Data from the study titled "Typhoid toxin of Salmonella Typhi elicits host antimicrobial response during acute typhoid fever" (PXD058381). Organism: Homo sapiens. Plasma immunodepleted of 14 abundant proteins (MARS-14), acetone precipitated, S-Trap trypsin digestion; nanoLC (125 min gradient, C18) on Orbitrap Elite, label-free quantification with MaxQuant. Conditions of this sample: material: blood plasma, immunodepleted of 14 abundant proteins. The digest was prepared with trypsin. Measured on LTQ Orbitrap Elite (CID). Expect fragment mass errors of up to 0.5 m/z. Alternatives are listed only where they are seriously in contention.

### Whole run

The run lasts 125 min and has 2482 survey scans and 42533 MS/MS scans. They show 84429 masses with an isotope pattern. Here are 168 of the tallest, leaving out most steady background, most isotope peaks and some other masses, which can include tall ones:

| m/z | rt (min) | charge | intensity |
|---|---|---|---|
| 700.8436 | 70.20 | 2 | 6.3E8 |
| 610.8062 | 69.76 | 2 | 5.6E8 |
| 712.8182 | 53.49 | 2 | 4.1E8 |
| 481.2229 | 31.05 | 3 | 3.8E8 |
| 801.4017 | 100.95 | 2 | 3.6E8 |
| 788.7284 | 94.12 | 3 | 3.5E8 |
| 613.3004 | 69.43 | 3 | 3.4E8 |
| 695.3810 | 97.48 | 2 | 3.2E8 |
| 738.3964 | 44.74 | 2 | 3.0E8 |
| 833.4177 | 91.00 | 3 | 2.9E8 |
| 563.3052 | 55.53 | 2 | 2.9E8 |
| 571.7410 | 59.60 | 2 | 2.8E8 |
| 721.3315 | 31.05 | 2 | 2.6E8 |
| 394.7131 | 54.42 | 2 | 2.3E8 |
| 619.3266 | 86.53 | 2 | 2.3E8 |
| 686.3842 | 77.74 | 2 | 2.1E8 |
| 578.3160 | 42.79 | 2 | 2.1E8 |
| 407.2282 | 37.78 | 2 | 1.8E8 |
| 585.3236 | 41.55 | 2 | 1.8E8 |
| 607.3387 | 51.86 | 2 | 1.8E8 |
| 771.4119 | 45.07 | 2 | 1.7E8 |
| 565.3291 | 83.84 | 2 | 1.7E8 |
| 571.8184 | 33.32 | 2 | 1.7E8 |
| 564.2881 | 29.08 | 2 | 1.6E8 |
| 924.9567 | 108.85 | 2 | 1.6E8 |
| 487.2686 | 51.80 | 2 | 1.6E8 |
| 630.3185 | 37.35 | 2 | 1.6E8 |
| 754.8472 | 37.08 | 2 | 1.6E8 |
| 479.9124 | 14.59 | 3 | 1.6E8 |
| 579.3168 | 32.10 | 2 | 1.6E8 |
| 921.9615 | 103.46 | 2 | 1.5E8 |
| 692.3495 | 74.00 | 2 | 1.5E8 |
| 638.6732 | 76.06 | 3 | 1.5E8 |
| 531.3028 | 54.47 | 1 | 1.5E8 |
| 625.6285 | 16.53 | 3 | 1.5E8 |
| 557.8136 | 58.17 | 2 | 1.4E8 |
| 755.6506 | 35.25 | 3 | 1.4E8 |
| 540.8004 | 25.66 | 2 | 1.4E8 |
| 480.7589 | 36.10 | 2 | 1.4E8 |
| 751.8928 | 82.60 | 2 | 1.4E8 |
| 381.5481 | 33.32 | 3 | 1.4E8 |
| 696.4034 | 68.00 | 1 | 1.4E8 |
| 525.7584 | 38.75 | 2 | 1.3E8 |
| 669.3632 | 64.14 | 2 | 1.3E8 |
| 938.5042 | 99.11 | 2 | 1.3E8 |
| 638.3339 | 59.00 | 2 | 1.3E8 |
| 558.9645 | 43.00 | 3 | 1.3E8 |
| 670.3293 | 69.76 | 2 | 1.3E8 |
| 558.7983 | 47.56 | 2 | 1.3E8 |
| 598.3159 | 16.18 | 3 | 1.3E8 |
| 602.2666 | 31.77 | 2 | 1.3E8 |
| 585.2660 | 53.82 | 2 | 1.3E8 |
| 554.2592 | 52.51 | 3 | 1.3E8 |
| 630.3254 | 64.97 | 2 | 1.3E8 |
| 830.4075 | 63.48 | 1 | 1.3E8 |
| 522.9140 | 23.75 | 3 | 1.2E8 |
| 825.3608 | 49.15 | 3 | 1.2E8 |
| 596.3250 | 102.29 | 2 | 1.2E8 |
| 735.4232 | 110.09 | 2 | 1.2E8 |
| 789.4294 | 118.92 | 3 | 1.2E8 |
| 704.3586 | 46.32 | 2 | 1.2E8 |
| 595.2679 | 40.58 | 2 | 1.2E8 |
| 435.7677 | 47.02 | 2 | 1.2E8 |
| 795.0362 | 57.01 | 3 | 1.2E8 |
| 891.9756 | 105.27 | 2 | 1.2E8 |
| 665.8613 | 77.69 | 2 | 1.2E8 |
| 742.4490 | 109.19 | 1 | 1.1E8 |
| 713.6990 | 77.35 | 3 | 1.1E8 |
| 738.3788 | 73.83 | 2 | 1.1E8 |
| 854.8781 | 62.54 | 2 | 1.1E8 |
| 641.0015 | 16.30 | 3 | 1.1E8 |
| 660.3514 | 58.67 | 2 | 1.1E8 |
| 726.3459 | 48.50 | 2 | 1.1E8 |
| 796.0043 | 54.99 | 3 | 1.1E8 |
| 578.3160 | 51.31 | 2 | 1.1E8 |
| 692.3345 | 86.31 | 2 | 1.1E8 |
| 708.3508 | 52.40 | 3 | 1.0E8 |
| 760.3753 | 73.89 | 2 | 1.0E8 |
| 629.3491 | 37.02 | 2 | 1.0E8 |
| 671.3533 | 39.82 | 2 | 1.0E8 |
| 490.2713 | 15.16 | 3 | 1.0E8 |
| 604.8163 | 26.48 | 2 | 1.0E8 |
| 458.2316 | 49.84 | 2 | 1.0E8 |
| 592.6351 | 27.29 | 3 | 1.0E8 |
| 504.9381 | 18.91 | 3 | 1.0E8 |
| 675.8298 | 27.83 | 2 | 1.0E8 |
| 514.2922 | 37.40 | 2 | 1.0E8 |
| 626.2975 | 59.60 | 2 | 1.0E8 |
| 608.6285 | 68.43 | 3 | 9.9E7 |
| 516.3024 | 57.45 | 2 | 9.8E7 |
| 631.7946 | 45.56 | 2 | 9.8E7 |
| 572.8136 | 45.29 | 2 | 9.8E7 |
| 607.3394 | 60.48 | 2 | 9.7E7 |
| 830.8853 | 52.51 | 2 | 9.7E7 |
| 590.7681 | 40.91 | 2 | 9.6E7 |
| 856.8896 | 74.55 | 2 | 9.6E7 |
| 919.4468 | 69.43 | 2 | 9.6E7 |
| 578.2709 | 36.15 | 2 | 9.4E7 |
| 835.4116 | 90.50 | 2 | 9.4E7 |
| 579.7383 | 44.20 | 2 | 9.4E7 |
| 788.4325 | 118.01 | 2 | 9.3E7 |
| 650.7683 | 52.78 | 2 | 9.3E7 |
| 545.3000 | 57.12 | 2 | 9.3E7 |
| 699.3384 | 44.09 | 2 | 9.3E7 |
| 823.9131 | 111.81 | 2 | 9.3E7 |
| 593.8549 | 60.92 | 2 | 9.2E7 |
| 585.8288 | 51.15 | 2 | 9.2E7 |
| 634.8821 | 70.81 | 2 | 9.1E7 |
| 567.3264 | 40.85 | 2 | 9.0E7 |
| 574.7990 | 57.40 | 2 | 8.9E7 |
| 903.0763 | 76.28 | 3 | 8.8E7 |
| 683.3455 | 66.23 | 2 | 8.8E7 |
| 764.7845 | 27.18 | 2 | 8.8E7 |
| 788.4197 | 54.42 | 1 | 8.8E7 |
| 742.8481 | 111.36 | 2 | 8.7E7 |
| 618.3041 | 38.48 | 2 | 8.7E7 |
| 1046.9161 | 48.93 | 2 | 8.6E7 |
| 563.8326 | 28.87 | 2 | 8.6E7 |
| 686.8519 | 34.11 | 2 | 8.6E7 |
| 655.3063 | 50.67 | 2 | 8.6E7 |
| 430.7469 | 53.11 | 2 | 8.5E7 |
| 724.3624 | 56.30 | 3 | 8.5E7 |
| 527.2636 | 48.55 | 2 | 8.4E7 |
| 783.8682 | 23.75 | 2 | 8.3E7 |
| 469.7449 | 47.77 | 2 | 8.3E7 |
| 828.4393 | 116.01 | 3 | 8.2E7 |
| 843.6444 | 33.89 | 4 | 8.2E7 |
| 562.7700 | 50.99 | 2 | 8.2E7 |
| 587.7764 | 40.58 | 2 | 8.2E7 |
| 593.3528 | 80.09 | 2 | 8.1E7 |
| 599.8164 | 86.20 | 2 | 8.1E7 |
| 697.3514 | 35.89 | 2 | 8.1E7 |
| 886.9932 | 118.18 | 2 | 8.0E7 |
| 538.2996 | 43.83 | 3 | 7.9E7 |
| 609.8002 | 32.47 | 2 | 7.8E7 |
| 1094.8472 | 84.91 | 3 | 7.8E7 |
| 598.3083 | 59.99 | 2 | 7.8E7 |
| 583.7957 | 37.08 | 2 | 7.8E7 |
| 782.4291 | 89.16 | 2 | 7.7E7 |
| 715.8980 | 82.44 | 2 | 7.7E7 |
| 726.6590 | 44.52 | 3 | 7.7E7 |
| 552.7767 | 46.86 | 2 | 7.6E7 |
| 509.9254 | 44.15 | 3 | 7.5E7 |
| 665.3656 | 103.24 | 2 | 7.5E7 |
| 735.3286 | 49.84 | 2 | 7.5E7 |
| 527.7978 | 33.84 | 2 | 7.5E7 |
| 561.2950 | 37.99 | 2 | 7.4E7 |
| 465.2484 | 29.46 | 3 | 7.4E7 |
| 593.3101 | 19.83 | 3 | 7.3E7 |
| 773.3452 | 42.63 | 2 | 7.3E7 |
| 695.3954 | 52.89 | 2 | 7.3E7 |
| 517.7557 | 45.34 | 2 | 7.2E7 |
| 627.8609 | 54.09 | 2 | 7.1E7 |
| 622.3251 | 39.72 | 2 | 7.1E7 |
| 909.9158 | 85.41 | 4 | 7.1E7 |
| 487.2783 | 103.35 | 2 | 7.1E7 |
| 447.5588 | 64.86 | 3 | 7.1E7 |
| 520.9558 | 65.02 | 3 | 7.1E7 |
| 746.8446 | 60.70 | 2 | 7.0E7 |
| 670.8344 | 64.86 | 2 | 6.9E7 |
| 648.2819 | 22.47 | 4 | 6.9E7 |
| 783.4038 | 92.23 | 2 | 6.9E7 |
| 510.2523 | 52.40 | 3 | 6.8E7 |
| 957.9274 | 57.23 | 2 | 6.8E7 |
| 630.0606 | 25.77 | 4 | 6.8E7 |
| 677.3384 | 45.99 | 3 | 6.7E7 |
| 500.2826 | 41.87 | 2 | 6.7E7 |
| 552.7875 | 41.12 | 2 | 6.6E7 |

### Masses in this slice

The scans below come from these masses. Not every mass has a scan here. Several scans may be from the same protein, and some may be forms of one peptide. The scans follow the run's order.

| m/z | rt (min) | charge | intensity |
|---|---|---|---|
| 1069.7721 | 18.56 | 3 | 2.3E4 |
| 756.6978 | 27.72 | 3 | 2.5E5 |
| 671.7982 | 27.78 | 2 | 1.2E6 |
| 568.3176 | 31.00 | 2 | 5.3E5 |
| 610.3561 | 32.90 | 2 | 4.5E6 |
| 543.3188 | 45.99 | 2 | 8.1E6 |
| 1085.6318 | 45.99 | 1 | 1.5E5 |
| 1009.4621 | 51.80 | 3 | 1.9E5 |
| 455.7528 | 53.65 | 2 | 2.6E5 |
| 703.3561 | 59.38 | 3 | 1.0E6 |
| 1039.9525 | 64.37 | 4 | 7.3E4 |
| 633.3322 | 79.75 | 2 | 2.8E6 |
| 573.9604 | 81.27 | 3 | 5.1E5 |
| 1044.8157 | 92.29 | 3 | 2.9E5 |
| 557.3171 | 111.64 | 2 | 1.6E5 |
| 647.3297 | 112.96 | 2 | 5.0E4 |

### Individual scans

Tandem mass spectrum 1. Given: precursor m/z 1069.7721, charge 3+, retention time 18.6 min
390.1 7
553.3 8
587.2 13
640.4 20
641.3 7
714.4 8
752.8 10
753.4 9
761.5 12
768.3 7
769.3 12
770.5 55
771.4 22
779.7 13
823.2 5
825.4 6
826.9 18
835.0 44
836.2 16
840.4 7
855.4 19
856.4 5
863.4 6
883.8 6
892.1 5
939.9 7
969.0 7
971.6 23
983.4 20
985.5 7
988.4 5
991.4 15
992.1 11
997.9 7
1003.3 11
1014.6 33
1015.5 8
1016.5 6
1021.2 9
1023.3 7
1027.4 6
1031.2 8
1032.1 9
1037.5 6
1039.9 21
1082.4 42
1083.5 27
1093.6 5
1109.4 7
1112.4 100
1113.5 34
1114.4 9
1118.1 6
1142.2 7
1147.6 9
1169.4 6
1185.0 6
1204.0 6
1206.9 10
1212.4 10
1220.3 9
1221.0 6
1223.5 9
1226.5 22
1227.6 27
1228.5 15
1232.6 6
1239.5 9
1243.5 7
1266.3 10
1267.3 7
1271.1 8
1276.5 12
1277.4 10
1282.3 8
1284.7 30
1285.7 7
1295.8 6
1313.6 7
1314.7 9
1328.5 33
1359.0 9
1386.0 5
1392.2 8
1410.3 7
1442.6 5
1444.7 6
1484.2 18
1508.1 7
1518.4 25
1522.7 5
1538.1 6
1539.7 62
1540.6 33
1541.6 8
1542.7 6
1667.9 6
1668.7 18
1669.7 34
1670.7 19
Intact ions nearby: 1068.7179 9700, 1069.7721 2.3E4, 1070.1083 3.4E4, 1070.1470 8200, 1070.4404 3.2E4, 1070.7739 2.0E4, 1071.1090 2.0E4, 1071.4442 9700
Peaks accounted for: 390.1 y3, 553.3 y4, 640.4 y5, 768.3 y6, 855.4 y7, 1112.4 y9, 1226.5 y10, 1313.6 y11, 1442.6 y12, 1539.7 y13, 770.5 y13²⁺, 971.6 y17²⁺, 1014.6 y18²⁺, 1386.0 y26²⁺, 1032.1 y29³⁺, 753.4 b8, 840.4 b9, 1082.4 b12, 1668.7 b18, 835.0 b18²⁺, 991.4 b21²⁺, 1284.7 b26²⁺, 1328.5 b27²⁺, 1538.1 y29-H2O²⁺, 1508.1 b30-H2O²⁺, 641.3 y5 iso1, 856.4 y7 iso1, 1083.5 b12 iso1, 1113.5 y9 iso1
ID: GGQGHGC(cam)VSGGQPSGC(cam)GQPESNPC(cam)SQSYSQR, 0.99
From: Filaggrin-2 (FLG2, Q5D862), a common contaminant

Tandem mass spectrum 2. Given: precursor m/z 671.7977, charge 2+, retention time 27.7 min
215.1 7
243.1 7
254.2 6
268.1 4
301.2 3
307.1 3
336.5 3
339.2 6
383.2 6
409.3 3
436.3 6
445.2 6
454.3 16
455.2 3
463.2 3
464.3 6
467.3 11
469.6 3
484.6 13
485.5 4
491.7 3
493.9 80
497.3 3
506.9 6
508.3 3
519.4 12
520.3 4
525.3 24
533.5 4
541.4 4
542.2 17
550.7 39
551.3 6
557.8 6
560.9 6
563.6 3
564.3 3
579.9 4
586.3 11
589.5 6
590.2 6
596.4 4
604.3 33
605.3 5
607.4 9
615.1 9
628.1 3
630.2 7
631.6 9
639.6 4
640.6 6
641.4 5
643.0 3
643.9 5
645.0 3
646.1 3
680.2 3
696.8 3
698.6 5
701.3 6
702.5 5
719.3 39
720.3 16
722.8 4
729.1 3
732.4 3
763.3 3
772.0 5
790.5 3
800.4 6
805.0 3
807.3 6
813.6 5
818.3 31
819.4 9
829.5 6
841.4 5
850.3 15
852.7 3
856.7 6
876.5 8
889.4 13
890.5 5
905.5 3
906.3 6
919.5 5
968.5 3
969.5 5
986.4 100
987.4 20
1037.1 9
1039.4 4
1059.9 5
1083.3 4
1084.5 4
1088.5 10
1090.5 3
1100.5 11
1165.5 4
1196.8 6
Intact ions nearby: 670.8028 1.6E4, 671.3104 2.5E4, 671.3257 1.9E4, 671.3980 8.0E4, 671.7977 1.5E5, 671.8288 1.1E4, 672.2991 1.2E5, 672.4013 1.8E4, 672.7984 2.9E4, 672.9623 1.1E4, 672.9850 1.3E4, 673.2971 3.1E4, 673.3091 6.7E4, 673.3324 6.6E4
Peaks accounted for: 307.1 y2, 467.3 y3, 604.3 y4, 719.3 y5, 818.3 y6, 889.4 y7, 986.4 y8, 493.9 y8²⁺, 1100.5 y9, 550.7 y9²⁺, 243.1 b2, 454.3 b4, 525.3 b5, 876.5 b8, 586.3 y4-H2O, 701.3 y5-H2O, 800.4 y6-H2O, 968.5 y8-H2O, 339.2 b3-H2O, 436.3 b4-H2O, 508.3 b5-NH3, 215.1 a2, 607.4 b6-NH3 or y10²⁺, 455.2 b4 iso1, 605.3 y4 iso1, 720.3 y5 iso1, 819.4 y6 iso1, 890.5 y7 iso1, 987.4 y8 iso1
ID: (fo)-TINPAVDHC(cam)C(cam)K, 0.85
From: Afamin (AFM, P43652)

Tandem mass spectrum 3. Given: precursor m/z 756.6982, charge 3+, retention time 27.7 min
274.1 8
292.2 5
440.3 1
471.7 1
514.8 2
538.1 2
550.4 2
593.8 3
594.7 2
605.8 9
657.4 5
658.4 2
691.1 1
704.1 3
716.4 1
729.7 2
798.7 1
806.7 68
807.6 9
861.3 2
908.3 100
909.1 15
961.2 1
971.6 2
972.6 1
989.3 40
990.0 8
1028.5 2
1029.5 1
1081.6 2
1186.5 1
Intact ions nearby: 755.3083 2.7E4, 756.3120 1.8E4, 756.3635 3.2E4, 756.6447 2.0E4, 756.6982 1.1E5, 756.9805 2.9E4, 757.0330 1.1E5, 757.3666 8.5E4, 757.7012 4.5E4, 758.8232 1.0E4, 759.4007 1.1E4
Peaks accounted for: -
ID: no confident match

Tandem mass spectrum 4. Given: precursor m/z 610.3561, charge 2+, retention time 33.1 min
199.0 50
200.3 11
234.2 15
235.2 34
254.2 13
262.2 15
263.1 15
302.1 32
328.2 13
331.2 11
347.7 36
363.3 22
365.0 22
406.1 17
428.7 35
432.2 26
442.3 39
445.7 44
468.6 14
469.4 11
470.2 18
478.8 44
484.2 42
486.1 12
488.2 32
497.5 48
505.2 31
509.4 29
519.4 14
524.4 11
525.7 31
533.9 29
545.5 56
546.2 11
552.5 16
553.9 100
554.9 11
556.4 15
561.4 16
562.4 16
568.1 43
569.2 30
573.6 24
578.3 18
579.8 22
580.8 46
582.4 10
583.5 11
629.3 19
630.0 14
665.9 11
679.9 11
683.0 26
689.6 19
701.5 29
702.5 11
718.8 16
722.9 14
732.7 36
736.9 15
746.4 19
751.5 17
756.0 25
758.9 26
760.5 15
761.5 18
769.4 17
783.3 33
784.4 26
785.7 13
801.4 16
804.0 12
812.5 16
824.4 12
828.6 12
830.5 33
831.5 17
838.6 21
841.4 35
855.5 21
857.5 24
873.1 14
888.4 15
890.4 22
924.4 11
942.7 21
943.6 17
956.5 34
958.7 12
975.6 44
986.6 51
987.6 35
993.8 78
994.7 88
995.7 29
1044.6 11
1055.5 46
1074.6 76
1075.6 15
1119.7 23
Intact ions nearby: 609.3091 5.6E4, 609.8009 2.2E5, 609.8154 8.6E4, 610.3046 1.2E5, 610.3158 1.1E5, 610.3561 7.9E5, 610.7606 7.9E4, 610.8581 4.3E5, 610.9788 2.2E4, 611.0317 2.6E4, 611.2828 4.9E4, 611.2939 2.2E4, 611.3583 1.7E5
Peaks accounted for: 234.2 y2, 545.5 y5, 701.5 y6, 830.5 y7, 993.8 y8, 497.5 y8²⁺, 553.9 y9²⁺, 519.4 b4, 986.6 b8, 702.5 y6 iso1, 831.5 y7 iso1, 987.6 b8 iso1
ID: LLYERPTLSK, 0.99
From: Biotinidase (BTD, P43251)

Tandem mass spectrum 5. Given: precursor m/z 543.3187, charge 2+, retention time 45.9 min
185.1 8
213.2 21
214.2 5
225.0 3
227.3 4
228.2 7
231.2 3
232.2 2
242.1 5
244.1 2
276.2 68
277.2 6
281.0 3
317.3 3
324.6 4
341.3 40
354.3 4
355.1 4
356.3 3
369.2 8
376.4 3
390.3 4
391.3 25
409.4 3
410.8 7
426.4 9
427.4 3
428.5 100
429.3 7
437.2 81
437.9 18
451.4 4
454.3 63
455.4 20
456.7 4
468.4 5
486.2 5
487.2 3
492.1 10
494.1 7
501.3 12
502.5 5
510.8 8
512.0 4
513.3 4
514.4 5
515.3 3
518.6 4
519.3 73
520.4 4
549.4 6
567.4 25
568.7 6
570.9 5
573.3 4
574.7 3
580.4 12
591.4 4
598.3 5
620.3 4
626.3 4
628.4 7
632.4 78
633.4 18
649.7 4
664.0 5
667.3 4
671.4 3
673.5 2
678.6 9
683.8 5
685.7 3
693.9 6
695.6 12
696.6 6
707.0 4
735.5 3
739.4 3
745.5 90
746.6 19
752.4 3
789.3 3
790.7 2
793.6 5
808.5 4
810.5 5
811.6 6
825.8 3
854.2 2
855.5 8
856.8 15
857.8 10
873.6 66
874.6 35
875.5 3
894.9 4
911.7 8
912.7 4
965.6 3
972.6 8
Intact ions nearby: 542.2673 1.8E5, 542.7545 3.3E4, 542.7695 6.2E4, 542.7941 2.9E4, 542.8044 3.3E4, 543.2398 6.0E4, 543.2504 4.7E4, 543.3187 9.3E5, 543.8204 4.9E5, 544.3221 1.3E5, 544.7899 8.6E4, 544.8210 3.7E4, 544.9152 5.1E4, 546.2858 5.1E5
Peaks accounted for: 276.2 y2, 391.3 y3, 519.3 y4, 632.4 y5, 745.5 y6, 873.6 y7, 437.2 y7²⁺, 972.6 y8, 213.2 b2, 341.3 b3, 454.3 b4, 567.4 b5, 695.6 b6, 810.5 b7, 501.3 y4-H2O, 855.5 y7-H2O, 678.6 b6-NH3, 793.6 b7-NH3, 185.1 a2, 426.4 a4, 455.4 b4 iso1, 502.5 y4-H2O iso1, 520.4 y4 iso1, 633.4 y5 iso1, 696.6 b6 iso1, 746.6 y6 iso1, 874.6 y7 iso1
ID: IVQLIQDTR, 0.99
From: Carboxypeptidase N catalytic chain (CPN1, P15169)

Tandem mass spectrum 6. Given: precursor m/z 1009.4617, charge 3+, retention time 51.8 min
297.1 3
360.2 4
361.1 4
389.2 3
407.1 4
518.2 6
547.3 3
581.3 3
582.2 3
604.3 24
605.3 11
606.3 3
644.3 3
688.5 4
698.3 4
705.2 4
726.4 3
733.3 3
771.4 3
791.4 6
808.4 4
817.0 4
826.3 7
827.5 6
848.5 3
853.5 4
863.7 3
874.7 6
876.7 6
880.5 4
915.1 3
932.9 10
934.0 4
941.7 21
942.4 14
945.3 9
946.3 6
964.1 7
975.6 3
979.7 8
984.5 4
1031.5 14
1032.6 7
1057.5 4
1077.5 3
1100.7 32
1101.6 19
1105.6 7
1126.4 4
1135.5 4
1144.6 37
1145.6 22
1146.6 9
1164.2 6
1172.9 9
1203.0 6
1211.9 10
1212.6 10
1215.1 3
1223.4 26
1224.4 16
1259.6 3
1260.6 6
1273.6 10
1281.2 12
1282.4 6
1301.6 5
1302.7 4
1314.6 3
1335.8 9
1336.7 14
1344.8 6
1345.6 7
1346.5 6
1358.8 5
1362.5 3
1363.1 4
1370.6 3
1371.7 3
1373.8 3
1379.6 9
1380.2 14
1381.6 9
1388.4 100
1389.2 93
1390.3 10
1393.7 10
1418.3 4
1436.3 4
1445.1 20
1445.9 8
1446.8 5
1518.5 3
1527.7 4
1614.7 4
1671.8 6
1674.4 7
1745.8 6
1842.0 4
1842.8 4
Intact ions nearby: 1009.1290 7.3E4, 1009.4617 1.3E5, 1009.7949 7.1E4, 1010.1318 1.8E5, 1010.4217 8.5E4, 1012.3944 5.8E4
Peaks accounted for: 604.3 y6, 1260.6 y12, 915.1 y16²⁺, 1100.7 y20²⁺, 1144.6 y21²⁺, 1172.9 y22²⁺, 1223.4 y23²⁺, 1281.2 y24²⁺, 1388.4 y26²⁺, 1445.1 y27²⁺, 581.3 b5, 826.3 b8, 726.4 b14²⁺, 941.7 b17²⁺, 1211.9 b22²⁺, 1379.6 y26-H2O²⁺, 1336.7 b13-H2O or y25-NH3²⁺, 605.3 y6 iso1
ID: HLSQDTGSPSGMRPWEDLPSQ(deam)DTGSPSR, 0.65; alternatively HLSQDTGSPSGMRPWEDLPSQDTGSPSR picked at isotope +1, 0.10
The extra dalton could be deamidation or an isotope peak.
From: Coagulation factor V (F5, P12259), if the peptide is right

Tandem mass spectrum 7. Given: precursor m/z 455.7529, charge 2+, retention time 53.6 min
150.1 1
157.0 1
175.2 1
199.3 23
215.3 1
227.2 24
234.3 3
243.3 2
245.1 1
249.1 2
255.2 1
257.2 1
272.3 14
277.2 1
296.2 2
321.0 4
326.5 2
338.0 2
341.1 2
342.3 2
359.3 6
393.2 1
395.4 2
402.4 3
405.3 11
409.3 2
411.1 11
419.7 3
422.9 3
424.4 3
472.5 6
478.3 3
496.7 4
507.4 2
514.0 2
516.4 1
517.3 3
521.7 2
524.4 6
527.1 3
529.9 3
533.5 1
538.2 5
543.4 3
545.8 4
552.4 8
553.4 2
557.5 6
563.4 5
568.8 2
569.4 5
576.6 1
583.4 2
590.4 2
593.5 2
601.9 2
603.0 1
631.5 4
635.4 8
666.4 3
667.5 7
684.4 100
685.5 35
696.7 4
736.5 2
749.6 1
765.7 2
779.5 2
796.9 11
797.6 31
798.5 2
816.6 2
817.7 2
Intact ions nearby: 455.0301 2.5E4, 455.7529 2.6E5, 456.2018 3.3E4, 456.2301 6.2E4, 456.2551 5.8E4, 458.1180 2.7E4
Peaks accounted for: 583.4 y5, 684.4 y6, 797.6 y7, 227.2 b2, 478.3 y4-H2O, 666.4 y6-H2O, 199.3 a2, 685.5 y6 iso1, 798.5 y7 iso1
ID: LLTSSAYR, 0.99
From: ARF GTPase-activating protein GIT2 (GIT2, Q14161)

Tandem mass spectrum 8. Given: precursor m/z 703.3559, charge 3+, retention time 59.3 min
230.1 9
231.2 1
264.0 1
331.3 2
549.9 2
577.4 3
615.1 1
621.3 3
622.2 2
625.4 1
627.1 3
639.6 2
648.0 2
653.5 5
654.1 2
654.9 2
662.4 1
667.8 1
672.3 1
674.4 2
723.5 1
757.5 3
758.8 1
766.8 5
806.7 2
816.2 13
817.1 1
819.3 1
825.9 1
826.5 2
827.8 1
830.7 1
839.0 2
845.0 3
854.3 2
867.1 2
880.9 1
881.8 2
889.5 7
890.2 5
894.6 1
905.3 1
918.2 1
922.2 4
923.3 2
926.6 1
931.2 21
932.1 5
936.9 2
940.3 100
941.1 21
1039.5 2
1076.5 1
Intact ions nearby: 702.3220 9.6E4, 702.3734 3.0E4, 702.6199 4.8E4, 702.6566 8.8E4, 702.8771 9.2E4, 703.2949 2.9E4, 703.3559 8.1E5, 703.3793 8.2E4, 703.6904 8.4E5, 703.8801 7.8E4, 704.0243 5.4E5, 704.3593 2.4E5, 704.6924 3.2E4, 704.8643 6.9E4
Peaks accounted for: 230.1 y2, 577.4 y5, 816.2 b15²⁺, 889.5 b16²⁺, 757.5 b14-H2O²⁺, 931.2 b17-H2O²⁺, 940.3 b17²⁺ or y8
ID: EVKVEKPTADAEAYVFTPN, 0.75
From: Complement C1s subcomponent (C1S, P09871), if the peptide is right

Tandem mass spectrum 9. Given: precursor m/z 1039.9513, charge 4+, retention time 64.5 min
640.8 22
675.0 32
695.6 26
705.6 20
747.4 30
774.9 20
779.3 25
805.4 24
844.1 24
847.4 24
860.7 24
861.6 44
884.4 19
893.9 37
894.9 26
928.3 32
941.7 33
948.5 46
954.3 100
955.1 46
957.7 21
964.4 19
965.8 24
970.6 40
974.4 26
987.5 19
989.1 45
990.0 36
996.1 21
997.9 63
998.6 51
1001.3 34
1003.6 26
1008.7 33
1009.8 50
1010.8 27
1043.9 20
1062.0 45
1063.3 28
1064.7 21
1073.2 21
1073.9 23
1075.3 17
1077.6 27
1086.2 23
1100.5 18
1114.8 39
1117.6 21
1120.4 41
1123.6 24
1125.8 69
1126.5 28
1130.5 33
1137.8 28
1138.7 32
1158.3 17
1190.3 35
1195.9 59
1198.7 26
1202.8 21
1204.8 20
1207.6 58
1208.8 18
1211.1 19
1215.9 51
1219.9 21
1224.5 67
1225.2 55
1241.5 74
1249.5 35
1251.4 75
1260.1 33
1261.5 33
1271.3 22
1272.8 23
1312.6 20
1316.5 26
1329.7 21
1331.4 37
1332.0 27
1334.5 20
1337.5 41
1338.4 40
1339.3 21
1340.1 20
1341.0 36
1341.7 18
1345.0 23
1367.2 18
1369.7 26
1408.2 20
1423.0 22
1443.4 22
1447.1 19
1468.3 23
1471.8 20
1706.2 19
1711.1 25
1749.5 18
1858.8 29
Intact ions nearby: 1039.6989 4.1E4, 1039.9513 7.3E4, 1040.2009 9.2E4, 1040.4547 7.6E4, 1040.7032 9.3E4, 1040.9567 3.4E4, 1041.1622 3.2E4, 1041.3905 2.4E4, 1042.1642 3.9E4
Peaks accounted for: 747.4 y6, 861.6 y8, 948.5 y9, 1120.4 y11, 954.3 y18²⁺, 1138.7 y21²⁺, 1195.9 y22²⁺, 1224.5 y23²⁺, 1260.1 y24²⁺, 893.9 y25³⁺, 941.7 b16²⁺, 1062.0 b18²⁺, 1126.5 b19²⁺, 970.6 b25³⁺, 1137.8 b31³⁺, 1241.5 b34³⁺
ID: QLYDHM(ox)IDDSMIC(cam)AGN(deam)LQKPGQDTC(cam)QGDSGGPLTC(cam)EK, 0.70; alternatively Q(deam)LYDHM(ox)IDDSMIC(cam)AGNLQKPGQDTC(cam)QGDSGGPLTC(cam)EK, 0.10
These differ only in where the modification sits.
From: Factor VII-activating protease (HABP2, Q14520), if the peptide is right

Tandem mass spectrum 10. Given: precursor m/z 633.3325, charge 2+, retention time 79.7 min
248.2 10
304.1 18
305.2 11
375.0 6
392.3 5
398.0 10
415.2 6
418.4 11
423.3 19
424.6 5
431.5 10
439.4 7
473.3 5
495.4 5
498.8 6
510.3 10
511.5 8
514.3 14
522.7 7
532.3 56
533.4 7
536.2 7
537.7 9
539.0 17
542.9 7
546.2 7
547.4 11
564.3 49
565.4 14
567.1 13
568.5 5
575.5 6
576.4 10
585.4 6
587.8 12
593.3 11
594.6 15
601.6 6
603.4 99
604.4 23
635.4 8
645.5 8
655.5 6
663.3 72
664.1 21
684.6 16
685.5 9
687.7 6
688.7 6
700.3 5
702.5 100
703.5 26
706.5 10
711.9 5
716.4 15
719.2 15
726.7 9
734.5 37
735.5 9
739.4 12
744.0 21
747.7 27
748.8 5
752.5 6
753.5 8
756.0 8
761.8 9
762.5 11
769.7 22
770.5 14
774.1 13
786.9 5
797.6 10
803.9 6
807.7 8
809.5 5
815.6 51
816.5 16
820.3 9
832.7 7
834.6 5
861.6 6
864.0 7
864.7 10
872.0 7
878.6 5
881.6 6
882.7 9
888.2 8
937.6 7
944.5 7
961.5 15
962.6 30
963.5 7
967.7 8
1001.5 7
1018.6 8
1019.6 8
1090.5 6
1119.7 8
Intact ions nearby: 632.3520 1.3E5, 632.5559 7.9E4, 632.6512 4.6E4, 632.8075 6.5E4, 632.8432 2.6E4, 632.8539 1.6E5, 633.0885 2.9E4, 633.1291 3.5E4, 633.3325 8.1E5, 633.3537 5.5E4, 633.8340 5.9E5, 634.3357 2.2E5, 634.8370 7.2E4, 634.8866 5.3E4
Peaks accounted for: 248.2 y2, 305.2 y3, 418.4 y4, 532.3 y5, 603.4 y6, 702.5 y7, 815.6 y8, 962.6 y9, 547.4 y10²⁺, 304.1 b3, 564.3 b5, 663.3 b6, 734.5 b7, 961.5 b9, 1018.6 b10, 1119.7 b11, 585.4 y6-H2O, 797.6 y8-H2O, 546.2 b5-H2O, 716.4 b7-H2O, 1001.5 b10-NH3, 533.4 y5 iso1, 565.4 b5 iso1, 604.4 y6 iso1, 664.1 b6 iso1, 703.5 y7 iso1, 735.5 b7 iso1, 816.5 y8 iso1, 963.5 y9 iso1
ID: GDMFLVANLGTK, 0.99
From: Biotinidase (BTD, P43251)

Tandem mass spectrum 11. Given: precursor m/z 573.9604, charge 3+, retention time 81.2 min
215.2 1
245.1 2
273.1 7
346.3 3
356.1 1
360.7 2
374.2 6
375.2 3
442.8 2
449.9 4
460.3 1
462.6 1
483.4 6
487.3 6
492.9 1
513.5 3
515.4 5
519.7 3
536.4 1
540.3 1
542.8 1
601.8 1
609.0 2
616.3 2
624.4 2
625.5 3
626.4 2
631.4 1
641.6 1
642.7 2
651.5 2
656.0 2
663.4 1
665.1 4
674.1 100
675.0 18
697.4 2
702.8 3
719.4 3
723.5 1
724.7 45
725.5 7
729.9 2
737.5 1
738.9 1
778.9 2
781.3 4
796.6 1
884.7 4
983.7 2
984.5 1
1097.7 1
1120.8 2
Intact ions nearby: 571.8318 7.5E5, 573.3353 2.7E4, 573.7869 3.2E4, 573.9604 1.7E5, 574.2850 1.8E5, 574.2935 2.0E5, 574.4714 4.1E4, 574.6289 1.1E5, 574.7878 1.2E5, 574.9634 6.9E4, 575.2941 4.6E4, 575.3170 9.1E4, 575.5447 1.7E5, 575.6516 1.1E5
Peaks accounted for: 487.3 y4, 442.8 y7²⁺, 625.5 y10²⁺, 674.1 y11²⁺, 724.7 y12²⁺, 273.1 b2, 374.2 b3, 245.1 a2, 346.3 a3
ID: (fo)-MLTPEHVFIHPGWK, 0.80
From: Complement C1s subcomponent (C1S, P09871), if the peptide is right

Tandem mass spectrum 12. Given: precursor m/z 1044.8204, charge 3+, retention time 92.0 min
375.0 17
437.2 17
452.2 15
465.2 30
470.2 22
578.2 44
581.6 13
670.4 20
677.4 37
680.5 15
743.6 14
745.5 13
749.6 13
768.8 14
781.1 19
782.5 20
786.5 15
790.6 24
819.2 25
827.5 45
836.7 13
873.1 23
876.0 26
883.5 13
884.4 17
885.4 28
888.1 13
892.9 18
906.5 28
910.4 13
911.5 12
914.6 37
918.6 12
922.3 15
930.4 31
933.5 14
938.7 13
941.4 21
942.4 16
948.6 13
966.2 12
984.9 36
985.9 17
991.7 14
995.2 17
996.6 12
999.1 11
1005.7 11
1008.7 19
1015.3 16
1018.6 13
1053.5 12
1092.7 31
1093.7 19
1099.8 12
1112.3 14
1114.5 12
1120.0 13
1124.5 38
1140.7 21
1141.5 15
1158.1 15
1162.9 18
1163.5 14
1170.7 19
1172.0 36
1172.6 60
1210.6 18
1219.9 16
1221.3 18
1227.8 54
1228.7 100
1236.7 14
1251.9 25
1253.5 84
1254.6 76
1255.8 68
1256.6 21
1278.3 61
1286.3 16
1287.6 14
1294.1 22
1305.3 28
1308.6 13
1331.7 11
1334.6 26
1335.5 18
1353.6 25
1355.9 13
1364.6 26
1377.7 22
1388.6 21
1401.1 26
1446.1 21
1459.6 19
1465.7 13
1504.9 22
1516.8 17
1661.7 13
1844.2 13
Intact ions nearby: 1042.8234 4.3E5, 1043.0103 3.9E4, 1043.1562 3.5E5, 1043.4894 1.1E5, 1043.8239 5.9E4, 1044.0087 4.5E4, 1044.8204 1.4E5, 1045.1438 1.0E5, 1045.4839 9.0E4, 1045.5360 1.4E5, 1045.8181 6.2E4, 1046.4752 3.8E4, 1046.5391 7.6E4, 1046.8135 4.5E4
Peaks accounted for: 930.4 y9, 578.2 y11²⁺, 1388.6 y13, 1015.3 y19²⁺, 677.4 y19³⁺, 1158.1 y22²⁺, 873.1 b16²⁺, 1236.7 b23²⁺, 1227.8 b23-H2O²⁺
ID: RHQTTHGQTGDTTEHGHPSHGQ(-nh3)TIQTGSR, 0.15; alternatively RHQTTHGQTGDTTEHGHPSHGQTIQ(-nh3)TGSR, 0.15
These differ only in where the modification sits.
From: Filaggrin-2 (FLG2, Q5D862), a common contaminant, if the peptide is right

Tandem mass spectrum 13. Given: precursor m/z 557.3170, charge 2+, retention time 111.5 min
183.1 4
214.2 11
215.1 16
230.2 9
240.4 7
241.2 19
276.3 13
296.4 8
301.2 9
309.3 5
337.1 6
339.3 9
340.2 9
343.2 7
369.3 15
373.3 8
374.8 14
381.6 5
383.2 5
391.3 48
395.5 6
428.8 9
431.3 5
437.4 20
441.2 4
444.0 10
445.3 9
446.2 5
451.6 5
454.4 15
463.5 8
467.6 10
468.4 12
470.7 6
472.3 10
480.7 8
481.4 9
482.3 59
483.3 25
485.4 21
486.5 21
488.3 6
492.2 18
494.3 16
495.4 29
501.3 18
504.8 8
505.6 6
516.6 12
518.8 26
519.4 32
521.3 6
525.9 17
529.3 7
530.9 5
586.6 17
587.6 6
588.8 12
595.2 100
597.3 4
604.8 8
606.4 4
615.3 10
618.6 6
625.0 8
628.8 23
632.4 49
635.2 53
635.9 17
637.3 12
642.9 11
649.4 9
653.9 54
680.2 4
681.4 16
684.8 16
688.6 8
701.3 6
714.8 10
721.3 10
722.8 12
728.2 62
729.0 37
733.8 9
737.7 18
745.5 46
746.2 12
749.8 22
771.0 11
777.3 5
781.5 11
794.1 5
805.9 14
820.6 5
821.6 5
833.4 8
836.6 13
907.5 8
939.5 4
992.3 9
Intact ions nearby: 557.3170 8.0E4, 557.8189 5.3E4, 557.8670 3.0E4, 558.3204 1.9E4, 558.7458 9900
Against scan 5, the neutral mass is about 28.00 Da heavier. The peaks in common include that scan's y2, y3, y4, y5, y6 and y7²⁺. Shifted by that mass: that scan's b2 to 241.2, b3 to 369.3, b4 to 482.3, b5 to 595.2.
Peaks accounted for: 276.3 y2, 391.3 y3, 519.4 y4, 632.4 y5, 745.5 y6, 437.4 y7²⁺, 241.2 b2, 369.3 b3, 482.3 b4, 595.2 b5, 939.5 b8, 501.3 y4-H2O, 820.6 b7-H2O, 483.3 b4 iso1
ID: (fo)-IVQLIQDTR, 0.90
From: Carboxypeptidase N catalytic chain (CPN1, P15169)

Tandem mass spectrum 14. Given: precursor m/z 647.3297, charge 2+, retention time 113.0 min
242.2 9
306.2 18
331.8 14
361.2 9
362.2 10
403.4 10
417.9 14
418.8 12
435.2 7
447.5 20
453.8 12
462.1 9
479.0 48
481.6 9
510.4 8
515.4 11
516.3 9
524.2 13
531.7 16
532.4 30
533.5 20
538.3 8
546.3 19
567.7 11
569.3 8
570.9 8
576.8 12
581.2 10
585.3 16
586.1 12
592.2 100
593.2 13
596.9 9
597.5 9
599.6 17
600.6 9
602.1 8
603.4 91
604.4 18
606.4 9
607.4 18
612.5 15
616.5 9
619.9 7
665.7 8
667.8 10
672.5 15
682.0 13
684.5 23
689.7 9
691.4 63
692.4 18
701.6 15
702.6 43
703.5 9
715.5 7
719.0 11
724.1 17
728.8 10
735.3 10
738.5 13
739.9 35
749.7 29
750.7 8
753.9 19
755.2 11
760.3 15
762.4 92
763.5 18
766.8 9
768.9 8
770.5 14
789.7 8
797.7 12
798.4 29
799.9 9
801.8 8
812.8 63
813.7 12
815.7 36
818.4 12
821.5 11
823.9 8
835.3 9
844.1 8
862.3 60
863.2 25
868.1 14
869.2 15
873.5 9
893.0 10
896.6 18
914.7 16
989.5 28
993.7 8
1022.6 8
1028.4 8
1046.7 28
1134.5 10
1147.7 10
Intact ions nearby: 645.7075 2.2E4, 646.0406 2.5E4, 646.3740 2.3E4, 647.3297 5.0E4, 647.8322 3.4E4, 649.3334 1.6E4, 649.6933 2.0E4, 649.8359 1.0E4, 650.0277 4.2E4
Compared with scan 10, the neutral mass is about 27.99 Da heavier. Shared peaks include that scan's y5, y6, y7 and y8. Shifted by that mass: scan 10's b5 to 592.2, b6 to 691.4, b7 to 762.4, b9 to 989.5, b11 to 1147.7.
Peaks accounted for: 532.4 y5, 603.4 y6, 702.6 y7, 815.7 y8, 479.0 b4, 592.2 b5, 691.4 b6, 762.4 b7, 989.5 b9, 1147.7 b11, 593.2 b5 iso1, 604.4 y6 iso1, 692.4 b6 iso1, 703.5 y7 iso1, 763.5 b7 iso1
ID: (fo)-GDMFLVANLGTK, 0.90
From: Biotinidase (BTD, P43251)

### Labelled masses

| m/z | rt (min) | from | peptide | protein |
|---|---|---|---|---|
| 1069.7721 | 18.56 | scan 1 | GGQGHGC(cam)VSGGQPSGC(cam)GQPESNPC(cam)SQSYSQR | FLG2, a contaminant |
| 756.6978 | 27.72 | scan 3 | unknown | - |
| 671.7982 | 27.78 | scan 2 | (fo)-TINPAVDHC(cam)C(cam)K | AFM |
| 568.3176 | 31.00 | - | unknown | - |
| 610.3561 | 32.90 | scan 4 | LLYERPTLSK | BTD |
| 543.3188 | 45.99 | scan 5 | IVQLIQDTR | CPN1 |
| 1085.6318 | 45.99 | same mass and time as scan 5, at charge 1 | IVQLIQDTR | CPN1 |
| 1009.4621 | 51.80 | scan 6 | HLSQDTGSPSGMRPWEDLPSQ(deam)DTGSPSR (uncertain) | F5, if the peptide is right |
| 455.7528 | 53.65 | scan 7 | LLTSSAYR | GIT2 |
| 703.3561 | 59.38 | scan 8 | EVKVEKPTADAEAYVFTPN (uncertain) | C1S, if the peptide is right |
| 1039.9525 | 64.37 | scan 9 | QLYDHM(ox)IDDSMIC(cam)AGN(deam)LQKPGQDTC(cam)QGDSGGPLTC(cam)EK (uncertain) | HABP2, if the peptide is right |
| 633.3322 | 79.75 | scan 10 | GDMFLVANLGTK | BTD |
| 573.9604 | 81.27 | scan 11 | (fo)-MLTPEHVFIHPGWK (uncertain) | C1S, if the peptide is right |
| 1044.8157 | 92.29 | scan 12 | RHQTTHGQTGDTTEHGHPSHGQ(-nh3)TIQTGSR (only a guess) | FLG2, a contaminant, if the peptide is right |
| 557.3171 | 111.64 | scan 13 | (fo)-IVQLIQDTR | CPN1 |
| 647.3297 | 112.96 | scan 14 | (fo)-GDMFLVANLGTK | BTD |

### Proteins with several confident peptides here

- Scans 4, 10 and 14: 2 peptides of Biotinidase (BTD, P43251). These scans cover residues 165-176 and 426-435 of its 543 residues.